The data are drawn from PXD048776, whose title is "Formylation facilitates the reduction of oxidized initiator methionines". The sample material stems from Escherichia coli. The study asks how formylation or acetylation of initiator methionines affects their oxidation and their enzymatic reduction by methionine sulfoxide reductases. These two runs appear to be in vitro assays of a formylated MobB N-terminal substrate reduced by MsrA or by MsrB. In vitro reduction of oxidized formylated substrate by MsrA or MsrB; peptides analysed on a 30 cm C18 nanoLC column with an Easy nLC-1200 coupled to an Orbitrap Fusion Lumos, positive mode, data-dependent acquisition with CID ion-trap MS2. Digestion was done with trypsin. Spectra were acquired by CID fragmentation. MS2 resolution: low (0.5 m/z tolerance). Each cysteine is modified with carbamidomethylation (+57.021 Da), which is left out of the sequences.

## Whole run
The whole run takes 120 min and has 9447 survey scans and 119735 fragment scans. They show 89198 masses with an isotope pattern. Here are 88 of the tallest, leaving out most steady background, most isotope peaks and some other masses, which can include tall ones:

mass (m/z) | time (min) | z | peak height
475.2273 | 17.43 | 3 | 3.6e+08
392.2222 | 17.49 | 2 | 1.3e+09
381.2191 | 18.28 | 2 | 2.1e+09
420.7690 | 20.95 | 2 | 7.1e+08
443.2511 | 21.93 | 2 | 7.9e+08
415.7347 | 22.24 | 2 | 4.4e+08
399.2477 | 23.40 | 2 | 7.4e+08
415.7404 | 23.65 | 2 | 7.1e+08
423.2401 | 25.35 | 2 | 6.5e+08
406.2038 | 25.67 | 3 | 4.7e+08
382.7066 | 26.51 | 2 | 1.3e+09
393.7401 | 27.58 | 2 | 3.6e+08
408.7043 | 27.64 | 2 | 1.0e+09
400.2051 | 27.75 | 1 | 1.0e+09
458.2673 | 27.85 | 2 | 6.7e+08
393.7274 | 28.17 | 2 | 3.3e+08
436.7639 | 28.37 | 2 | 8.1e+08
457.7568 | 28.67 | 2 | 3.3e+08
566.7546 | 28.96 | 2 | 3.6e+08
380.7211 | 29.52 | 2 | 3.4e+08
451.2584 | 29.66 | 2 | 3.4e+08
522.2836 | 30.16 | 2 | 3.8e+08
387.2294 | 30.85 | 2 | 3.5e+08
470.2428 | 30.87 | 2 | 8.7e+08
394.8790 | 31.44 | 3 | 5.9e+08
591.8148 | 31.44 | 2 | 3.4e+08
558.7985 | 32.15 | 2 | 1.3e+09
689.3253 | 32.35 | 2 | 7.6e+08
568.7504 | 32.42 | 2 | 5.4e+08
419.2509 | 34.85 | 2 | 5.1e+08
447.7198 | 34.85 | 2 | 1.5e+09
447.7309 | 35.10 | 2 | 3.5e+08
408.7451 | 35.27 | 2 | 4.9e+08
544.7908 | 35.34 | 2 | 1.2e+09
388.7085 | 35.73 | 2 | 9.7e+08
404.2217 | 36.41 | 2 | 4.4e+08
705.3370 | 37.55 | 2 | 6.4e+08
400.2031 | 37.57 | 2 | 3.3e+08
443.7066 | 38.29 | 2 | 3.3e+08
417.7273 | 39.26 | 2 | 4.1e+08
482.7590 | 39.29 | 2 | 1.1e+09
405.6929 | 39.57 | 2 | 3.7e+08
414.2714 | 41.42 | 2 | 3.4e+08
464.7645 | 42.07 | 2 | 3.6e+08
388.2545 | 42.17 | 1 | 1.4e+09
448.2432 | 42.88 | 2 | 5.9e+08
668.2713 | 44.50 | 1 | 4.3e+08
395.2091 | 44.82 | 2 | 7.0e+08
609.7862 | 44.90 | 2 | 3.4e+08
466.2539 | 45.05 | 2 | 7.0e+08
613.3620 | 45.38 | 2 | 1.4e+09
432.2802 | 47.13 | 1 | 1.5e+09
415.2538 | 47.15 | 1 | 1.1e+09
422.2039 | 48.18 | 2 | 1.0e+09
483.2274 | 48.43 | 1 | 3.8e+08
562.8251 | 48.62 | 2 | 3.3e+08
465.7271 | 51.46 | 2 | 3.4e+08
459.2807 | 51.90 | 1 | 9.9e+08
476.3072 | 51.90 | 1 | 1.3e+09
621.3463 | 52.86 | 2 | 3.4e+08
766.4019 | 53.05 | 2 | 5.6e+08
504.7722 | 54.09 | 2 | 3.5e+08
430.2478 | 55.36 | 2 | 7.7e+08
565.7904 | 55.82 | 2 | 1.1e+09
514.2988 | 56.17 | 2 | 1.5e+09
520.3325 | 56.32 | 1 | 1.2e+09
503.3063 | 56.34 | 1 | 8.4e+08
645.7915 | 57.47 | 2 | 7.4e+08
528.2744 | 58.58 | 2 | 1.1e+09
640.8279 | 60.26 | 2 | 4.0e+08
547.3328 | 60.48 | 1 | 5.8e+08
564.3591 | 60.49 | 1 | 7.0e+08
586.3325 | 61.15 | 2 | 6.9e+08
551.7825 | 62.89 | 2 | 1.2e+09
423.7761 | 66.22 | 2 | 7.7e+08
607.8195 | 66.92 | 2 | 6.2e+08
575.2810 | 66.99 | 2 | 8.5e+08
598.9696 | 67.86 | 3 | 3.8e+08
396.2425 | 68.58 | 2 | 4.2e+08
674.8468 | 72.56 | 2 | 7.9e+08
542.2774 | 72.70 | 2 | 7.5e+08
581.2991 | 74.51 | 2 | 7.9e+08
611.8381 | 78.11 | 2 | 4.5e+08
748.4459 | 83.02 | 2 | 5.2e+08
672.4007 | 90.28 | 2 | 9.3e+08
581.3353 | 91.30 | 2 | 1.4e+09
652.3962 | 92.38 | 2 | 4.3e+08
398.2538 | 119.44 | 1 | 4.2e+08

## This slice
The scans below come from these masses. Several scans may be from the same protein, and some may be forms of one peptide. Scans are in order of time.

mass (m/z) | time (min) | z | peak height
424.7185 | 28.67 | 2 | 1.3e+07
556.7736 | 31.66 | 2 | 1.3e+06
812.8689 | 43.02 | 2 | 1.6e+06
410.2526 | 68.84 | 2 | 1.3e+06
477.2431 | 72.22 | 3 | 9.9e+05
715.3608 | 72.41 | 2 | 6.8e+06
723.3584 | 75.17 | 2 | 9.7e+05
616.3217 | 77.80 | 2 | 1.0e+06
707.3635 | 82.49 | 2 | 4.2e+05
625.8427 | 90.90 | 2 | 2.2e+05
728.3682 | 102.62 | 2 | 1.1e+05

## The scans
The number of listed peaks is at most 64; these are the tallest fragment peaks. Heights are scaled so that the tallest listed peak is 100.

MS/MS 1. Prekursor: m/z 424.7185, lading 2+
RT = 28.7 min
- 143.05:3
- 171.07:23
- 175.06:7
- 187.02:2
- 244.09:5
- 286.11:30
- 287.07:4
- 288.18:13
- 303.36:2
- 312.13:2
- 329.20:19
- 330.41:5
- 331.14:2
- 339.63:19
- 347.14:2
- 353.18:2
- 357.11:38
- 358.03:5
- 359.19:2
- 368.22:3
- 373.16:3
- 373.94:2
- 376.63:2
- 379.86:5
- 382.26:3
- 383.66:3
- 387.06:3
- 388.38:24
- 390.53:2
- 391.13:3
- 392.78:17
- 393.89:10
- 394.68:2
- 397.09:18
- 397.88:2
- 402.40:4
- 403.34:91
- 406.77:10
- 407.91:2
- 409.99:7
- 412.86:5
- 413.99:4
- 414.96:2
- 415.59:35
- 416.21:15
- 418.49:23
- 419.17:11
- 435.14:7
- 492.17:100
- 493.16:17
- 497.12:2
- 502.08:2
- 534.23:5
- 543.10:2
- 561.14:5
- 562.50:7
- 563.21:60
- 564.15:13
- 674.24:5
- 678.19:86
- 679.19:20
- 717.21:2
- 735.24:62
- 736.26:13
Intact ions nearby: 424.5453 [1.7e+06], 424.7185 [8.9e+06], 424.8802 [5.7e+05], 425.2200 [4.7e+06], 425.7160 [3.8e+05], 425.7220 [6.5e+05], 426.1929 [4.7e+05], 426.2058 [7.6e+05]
Rank 1: LGDAGM[Oxidation]LR - 0.99
From: Ecotin (eco, P23827)
Fragment matches: y1 = 175.06; y2 = 288.18; y3 = 435.14; y4 = 492.17; y5 = 563.21; y6 = 678.19; y6++ = 339.63; y7 = 735.24; y7++ = 368.22; b2 = 171.07; b3 = 286.11; b4 = 357.11; b6 = 561.14; b7 = 674.24; y7-H2O = 717.21; b6-H2O = 543.10; a2 = 143.05; prec-H2O++ = 415.59; b4 M+1 = 358.03; y4 M+1 = 493.16; y5 M+1 = 564.15; y6 M+1 = 679.19; y7 M+1 = 736.26

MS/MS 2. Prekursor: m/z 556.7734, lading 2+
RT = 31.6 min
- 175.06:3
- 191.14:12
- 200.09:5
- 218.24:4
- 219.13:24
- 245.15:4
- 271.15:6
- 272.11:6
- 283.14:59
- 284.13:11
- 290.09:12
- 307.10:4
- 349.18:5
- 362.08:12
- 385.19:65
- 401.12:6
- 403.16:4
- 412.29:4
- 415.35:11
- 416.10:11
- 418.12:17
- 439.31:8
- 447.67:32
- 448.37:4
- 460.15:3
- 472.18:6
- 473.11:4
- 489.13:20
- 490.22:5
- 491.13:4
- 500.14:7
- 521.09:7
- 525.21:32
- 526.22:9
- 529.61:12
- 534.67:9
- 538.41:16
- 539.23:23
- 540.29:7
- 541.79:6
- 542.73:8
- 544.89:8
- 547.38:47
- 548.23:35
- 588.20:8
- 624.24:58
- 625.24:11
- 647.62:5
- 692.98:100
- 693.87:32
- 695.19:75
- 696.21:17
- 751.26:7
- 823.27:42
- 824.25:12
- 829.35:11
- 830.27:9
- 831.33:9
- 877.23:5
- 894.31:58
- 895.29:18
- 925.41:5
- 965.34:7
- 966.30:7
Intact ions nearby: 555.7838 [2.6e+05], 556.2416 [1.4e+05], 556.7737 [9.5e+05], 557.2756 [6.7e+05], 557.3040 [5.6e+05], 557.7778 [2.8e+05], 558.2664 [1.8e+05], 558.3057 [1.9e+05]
Rank 1: FAAQAVM[Dioxidation]GSAK - 0.90
From: Pyrroline-5-carboxylate reductase (proC, P0A9L8)
Fragment matches: y4 = 362.08; y5 = 525.21; y6 = 624.24; y7 = 695.19; y8 = 823.27; y8++ = 412.29; y9 = 894.31; y9++ = 447.67; y10 = 965.34; b2 = 219.13; b3 = 290.09; b4 = 418.12; b5 = 489.13; b6 = 588.20; b7 = 751.26; b10 = 966.30; y2-H2O = 200.09; b3-H2O = 272.11; b4-NH3 = 401.12; b5-NH3 = 472.18; a2 = 191.14; prec-H2O++ = 547.38; b5 M+1 = 490.22; y5 M+1 = 526.22; y6 M+1 = 625.24; y7 M+1 = 696.21; y8 M+1 = 824.25

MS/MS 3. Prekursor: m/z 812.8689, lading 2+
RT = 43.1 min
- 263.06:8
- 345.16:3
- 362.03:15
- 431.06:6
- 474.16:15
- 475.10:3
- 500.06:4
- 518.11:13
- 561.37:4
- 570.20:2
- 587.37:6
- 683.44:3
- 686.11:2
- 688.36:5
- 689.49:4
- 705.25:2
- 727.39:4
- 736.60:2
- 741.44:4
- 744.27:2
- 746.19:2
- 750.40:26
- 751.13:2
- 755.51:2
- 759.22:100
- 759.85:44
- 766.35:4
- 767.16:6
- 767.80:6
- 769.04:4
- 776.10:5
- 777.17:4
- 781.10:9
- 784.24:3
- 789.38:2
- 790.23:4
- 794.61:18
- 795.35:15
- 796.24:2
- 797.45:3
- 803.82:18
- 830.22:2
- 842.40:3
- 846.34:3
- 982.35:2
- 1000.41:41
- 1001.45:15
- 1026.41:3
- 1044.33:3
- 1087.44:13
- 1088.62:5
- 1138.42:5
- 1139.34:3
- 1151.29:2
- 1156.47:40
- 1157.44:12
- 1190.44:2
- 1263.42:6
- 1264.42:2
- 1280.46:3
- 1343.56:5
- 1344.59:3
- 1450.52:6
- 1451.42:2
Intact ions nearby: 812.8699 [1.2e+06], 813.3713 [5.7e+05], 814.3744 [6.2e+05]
Rank 1: unassigned

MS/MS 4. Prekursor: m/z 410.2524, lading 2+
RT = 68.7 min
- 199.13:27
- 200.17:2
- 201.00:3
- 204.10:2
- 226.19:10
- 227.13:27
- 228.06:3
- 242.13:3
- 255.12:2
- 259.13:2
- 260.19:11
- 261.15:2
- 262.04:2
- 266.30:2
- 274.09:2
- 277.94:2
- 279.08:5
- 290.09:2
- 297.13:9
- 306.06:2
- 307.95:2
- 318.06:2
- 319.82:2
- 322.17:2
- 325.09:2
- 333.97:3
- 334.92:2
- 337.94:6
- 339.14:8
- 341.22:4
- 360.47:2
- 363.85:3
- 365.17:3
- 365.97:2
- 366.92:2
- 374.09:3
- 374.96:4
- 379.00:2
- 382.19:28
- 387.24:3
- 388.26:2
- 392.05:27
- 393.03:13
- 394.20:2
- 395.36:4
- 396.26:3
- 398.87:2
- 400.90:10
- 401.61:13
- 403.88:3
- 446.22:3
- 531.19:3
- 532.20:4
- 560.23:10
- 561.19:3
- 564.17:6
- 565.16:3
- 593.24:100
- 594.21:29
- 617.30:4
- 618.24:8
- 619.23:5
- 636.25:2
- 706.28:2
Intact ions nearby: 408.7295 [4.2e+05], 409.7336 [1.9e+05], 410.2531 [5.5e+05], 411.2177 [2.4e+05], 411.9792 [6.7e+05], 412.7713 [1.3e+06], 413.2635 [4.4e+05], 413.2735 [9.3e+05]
Rank 1: LIFADIK - 0.98
From: Lipopolysaccharide glucosyltransferase WaaO (waaO, P27128)
Fragment matches: y2 = 260.19; y4 = 446.22; y5 = 593.24; y5++ = 297.13; y6 = 706.28; b2 = 227.13; b3 = 374.09; b5 = 560.23; y2-H2O = 242.13; a2 = 199.13; a5 = 532.20; b5 M+1 = 561.19; y5 M+1 = 594.21

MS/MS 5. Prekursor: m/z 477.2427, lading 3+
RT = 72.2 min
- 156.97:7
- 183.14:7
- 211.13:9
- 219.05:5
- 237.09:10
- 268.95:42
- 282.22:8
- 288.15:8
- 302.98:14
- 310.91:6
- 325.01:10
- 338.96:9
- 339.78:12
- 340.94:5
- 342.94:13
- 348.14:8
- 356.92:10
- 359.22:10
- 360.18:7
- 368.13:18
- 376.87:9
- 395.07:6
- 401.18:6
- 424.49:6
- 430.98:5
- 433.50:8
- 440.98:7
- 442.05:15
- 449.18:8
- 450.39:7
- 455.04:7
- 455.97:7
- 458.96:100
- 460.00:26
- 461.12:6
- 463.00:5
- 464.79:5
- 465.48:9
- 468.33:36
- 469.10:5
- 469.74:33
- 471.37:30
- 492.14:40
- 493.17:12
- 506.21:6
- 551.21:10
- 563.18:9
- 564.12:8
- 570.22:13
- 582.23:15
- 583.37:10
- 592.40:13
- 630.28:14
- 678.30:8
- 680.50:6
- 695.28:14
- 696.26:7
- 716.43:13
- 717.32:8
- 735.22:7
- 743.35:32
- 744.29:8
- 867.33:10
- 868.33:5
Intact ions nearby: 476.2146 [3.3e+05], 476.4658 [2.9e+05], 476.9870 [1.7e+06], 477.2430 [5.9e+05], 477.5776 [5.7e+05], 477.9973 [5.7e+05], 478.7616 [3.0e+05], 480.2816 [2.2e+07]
Compared with scan 1, this peptide measures about 581.28 Da heavier. The peaks in common include that scan's y2, y4, y5, y6, y6++ and y7. Shifted by that mass: scan 1's b3 to 867.33 (b8 here).
Rank 1: FVTAYLGDAGM[Oxidation]LR - 0.99
From: Ecotin (eco, P23827)
Fragment matches: y2 = 288.15; y4 = 492.14; y5 = 563.18; y5++ = 282.22; y6 = 678.30; y6++ = 339.78; y7 = 735.22; y9++ = 506.21; y11++ = 592.40; b5 = 582.23; b6 = 695.28; b7++ = 376.87; b8 = 867.33; b9++ = 469.74; y7-H2O++ = 359.22; b4-H2O = 401.18; a2 = 219.05; prec-H2O+++ = 471.37; y4 M+1 = 493.17; b6 M+1 = 696.26; b8 M+1 = 868.33

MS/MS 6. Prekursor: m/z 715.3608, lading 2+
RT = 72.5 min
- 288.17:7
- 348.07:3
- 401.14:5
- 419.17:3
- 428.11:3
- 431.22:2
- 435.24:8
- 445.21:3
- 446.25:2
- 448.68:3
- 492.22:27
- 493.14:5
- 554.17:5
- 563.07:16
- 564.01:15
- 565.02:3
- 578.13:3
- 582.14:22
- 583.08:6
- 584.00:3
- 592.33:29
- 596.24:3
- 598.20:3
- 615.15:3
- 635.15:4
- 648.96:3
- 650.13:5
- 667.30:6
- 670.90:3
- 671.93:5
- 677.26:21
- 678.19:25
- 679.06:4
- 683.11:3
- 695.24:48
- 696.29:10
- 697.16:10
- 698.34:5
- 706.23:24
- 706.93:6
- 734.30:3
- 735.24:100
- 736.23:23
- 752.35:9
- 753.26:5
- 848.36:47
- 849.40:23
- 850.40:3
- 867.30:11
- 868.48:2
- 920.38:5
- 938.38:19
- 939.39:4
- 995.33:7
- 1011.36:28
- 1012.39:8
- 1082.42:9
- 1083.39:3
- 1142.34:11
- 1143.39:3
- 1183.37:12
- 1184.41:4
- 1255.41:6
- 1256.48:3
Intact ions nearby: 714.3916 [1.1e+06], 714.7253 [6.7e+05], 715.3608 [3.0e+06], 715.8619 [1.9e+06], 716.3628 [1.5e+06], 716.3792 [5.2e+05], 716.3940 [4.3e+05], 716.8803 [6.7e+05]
Same neutral mass as scan 5, in a different charge state and at about the same time. Recurring here: scan 5's b6, b8, y2, y4, y5, y6, y7 and y11++.
Rank 1: FVTAYLGDAGM[Oxidation]LR - 0.99
From: Ecotin (eco, P23827)
Fragment matches: y2 = 288.17; y3 = 435.24; y4 = 492.22; y5 = 563.07; y6 = 678.19; y7 = 735.24; y8 = 848.36; y9 = 1011.36; y10 = 1082.42; y11 = 1183.37; y11++ = 592.33; b3 = 348.07; b4 = 419.17; b5 = 582.14; b6 = 695.24; b7 = 752.35; b8 = 867.30; b9 = 938.38; b10 = 995.33; b11 = 1142.34; b12 = 1255.41; b4-H2O = 401.14; b6-H2O = 677.26; b7-H2O = 734.30; b9-H2O = 920.38; a5 = 554.17; a6 = 667.30; prec-H2O++ = 706.23; y4 M+1 = 493.14; b5 M+1 = 583.08; y6 M+1 = 679.06; b6 M+1 = 696.29; y7 M+1 = 736.23; b7 M+1 = 753.26; y8 M+1 = 849.40; b8 M+1 = 868.48; b9 M+1 = 939.39; y9 M+1 = 1012.39; y10 M+1 = 1083.39; b11 M+1 = 1143.39; y11 M+1 = 1184.41; b12 M+1 = 1256.48

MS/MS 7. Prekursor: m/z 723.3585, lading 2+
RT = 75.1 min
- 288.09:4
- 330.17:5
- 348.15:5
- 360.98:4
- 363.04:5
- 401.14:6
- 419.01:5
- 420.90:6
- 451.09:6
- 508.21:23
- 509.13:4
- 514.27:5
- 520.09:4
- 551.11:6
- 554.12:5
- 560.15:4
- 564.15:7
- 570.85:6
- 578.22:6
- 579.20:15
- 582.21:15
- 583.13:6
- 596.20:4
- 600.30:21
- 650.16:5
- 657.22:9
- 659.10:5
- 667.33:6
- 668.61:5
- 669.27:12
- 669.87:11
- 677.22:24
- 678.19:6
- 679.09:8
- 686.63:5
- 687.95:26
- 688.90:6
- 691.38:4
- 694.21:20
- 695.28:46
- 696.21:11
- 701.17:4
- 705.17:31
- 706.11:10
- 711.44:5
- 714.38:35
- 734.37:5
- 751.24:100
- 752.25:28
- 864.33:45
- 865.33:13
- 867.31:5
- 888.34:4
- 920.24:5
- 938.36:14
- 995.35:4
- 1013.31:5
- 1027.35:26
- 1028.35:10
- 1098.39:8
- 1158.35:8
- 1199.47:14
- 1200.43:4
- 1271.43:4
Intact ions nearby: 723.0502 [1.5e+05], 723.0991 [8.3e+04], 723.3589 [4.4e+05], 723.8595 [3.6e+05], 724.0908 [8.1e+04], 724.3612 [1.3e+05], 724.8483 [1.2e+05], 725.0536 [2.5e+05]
Relative to scan 6, the neutral mass is about 16.00 Da heavier. Recurring here: scan 6's b3, b4, b5, b6, b8, b9, b10 and y2. Shifted by that mass: that scan's b11 to 1158.35, b12 to 1271.43, y3 to 451.09, y4 to 508.21, y5 to 579.20.
Rank 1: FVTAYLGDAGM[Dioxidation]LR - 0.90
From: Ecotin (eco, P23827)
Fragment matches: y2 = 288.09; y3 = 451.09; y4 = 508.21; y5 = 579.20; y6 = 694.21; y7 = 751.24; y8 = 864.33; y9 = 1027.35; y9++ = 514.27; y10 = 1098.39; y11 = 1199.47; y11++ = 600.30; b3 = 348.15; b4 = 419.01; b5 = 582.21; b6 = 695.28; b8 = 867.31; b9 = 938.36; b10 = 995.35; b11 = 1158.35; b12 = 1271.43; b3-H2O = 330.17; b4-H2O = 401.14; b5-H2O = 564.15; b7-H2O = 734.37; a5 = 554.12; a6 = 667.33; y6-NH3 or b6-H2O = 677.22; prec-H2O++ = 714.38; y4 M+1 = 509.13; b5 M+1 = 583.13; b6 M+1 = 696.21; y8 M+1 = 865.33; y9 M+1 = 1028.35; y11 M+1 = 1200.43

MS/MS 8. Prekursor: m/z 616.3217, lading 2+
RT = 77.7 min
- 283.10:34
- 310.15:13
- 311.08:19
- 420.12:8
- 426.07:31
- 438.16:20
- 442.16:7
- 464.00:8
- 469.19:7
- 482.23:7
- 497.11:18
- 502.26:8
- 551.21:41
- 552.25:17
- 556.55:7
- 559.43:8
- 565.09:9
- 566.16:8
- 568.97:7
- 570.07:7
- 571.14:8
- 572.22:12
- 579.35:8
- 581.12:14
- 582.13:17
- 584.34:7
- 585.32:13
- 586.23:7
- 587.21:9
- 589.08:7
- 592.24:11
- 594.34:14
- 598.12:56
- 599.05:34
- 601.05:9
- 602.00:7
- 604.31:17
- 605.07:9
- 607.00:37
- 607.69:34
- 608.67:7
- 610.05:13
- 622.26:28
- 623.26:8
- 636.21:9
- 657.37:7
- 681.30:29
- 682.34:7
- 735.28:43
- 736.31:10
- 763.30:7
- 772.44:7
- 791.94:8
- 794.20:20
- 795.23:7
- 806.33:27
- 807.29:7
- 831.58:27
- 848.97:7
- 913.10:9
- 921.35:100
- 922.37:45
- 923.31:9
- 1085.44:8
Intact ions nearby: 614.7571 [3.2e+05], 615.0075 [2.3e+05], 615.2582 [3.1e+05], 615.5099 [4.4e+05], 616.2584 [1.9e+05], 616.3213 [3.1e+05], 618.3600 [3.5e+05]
Rank 1: YFDALALQYK - 0.99
From: Lipopolysaccharide glucosyltransferase WaaO (waaO, P27128)
Fragment matches: y2 = 310.15; y3 = 438.16; y4 = 551.21; y5 = 622.26; y6 = 735.28; y7 = 806.33; y8 = 921.35; b2 = 311.08; b3 = 426.07; b4 = 497.11; b5 = 610.05; b6 = 681.30; b7 = 794.20; b9 = 1085.44; y3-H2O = 420.12; b5-H2O = 592.24; a2 = 283.10; a4 = 469.19; prec-H2O++ = 607.00; y4 M+1 = 552.25; y5 M+1 = 623.26; b6 M+1 = 682.34; y6 M+1 = 736.31; b7 M+1 = 795.23; y7 M+1 = 807.29

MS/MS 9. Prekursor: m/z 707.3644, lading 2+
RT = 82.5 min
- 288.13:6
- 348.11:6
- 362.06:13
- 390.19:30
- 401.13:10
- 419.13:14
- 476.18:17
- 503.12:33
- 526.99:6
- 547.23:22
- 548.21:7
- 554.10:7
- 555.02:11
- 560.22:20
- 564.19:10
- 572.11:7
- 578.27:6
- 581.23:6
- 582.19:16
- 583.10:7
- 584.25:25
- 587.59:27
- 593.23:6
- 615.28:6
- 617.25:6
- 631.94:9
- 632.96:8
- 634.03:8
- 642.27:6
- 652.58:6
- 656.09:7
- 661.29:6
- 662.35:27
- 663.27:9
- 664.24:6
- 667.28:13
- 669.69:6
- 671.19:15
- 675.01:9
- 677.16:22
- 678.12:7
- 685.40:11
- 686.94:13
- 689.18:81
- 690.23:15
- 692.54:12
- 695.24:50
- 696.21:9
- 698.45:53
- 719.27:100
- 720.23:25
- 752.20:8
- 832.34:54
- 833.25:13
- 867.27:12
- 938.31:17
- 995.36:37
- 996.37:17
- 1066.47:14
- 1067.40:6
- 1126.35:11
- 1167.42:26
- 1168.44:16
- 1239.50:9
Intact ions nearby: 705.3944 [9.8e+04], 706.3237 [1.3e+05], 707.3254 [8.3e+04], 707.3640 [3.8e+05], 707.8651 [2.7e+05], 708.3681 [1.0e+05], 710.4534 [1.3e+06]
Against scan 5, the neutral mass is about 15.99 Da lighter. Shared peaks include scan 5's b5, b6, b8 and y2. Shifted by that mass, divided by the ion's charge: scan 5's y4 to 476.18, y5 to 547.23, y6 to 662.35, y7 to 719.27, y11++ to 584.25.
Rank 1: FVTAYLGDAGMLR - 0.99
From: Ecotin (eco, P23827)
Fragment matches: y2 = 288.13; y4 = 476.18; y5 = 547.23; y6 = 662.35; y7 = 719.27; y8 = 832.34; y9 = 995.36; y10 = 1066.47; y11 = 1167.42; y11++ = 584.25; y12++ = 634.03; b3 = 348.11; b5 = 582.19; b6 = 695.24; b7 = 752.20; b8 = 867.27; b9 = 938.31; b11 = 1126.35; b12 = 1239.50; b5-H2O = 564.19; a5 = 554.10; a6 = 667.28; b4-H2O or y3-H2O = 401.13; y3 or b4 = 419.13; prec-H2O++ = 698.45; y5 M+1 = 548.21; b5 M+1 = 583.10; y6 M+1 = 663.27; b6 M+1 = 696.21; y7 M+1 = 720.23; y8 M+1 = 833.25; y9 M+1 = 996.37; y10 M+1 = 1067.40; y11 M+1 = 1168.44

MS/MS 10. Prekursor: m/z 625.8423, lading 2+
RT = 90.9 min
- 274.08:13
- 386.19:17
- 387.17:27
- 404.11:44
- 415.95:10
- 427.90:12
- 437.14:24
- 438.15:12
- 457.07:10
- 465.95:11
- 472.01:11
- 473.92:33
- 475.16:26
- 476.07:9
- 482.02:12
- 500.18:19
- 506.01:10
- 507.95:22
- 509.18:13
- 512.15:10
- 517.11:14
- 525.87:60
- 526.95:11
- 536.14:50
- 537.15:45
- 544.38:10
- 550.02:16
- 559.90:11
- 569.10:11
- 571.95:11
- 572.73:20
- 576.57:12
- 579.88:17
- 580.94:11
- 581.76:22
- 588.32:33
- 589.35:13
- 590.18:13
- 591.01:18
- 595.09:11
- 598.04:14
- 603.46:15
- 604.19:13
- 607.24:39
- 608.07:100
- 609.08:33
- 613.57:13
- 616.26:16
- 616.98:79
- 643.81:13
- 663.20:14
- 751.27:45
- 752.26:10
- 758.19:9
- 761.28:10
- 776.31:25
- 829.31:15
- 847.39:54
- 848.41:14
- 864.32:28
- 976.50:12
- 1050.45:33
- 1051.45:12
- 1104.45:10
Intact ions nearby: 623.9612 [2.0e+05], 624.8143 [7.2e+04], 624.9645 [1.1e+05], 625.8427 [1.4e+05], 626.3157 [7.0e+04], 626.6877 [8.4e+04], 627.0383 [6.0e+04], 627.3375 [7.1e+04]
Rank 1: SLWLYLAEQK - 0.99
From: Lipoprotein NlpI (nlpI, P0AFB3)
Fragment matches: y3 = 404.11; y4 = 475.16; y5 = 588.32; y6 = 751.27; y7 = 864.32; y8 = 1050.45; y8++ = 525.87; b3 = 387.17; b4 = 500.18; b5 = 663.20; b6 = 776.31; b7 = 847.39; b8 = 976.50; b9 = 1104.45; b7-H2O = 829.31; prec-H2O++ = 616.98; y4 M+1 = 476.07; y5 M+1 = 589.35; y6 M+1 = 752.26; b7 M+1 = 848.41; y8 M+1 = 1051.45

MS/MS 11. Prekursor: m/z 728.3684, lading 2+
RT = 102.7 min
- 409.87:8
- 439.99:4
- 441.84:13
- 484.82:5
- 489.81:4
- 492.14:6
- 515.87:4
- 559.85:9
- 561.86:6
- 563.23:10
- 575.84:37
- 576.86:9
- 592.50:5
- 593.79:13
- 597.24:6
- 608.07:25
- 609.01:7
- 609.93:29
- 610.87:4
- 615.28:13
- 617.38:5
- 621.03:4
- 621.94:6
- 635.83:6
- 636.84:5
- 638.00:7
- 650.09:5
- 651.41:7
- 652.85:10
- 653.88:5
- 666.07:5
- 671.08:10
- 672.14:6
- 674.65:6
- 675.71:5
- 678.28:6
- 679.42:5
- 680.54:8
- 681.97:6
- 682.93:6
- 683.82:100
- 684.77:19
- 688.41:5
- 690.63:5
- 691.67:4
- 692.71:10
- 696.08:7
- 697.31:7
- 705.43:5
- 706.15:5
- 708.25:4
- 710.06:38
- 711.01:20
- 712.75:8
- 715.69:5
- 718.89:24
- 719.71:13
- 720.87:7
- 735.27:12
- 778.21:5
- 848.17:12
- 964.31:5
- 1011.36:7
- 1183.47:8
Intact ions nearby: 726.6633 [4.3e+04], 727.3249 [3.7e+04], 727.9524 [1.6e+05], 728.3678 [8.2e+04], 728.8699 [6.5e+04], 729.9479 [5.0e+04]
Rank 1: [Delta:H(2)C(2)]-FVTAYLGDAGM[Oxidation]LR - 0.40
From: Ecotin (eco, P23827), if the peptide is right
Fragment matches: y4 = 492.14; y5 = 563.23; y6 = 678.28; y7 = 735.27; y9 = 1011.36; y11 = 1183.47; b5 = 608.07; b9 = 964.31; b5 M+1 = 609.01

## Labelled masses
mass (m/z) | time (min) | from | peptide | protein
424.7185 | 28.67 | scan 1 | LGDAGM[Oxidation]LR | eco
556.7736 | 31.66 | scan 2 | FAAQAVM[Dioxidation]GSAK | proC
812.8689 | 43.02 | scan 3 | not assigned | -
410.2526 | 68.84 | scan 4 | LIFADIK | waaO
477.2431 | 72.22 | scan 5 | FVTAYLGDAGM[Oxidation]LR | eco
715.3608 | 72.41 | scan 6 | FVTAYLGDAGM[Oxidation]LR | eco
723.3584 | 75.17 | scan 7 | FVTAYLGDAGM[Dioxidation]LR | eco
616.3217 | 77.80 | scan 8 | YFDALALQYK | waaO
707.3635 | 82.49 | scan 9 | FVTAYLGDAGMLR | eco
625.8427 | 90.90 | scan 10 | SLWLYLAEQK | nlpI
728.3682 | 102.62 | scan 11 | [Delta:H(2)C(2)]-FVTAYLGDAGM[Oxidation]LR (only a guess) | eco, if the peptide is right

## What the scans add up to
- Scans 1, 5, 6, 7 and 9: 2 peptides of Ecotin (eco, P23827). These scans cover residues 116-128 of its 162 residues. Scan 11 may belong here too.
- Scans 4 and 8: 2 peptides of Lipopolysaccharide glucosyltransferase WaaO (waaO, P27128). These scans cover residues 75-84 and 232-238 of its 339 residues.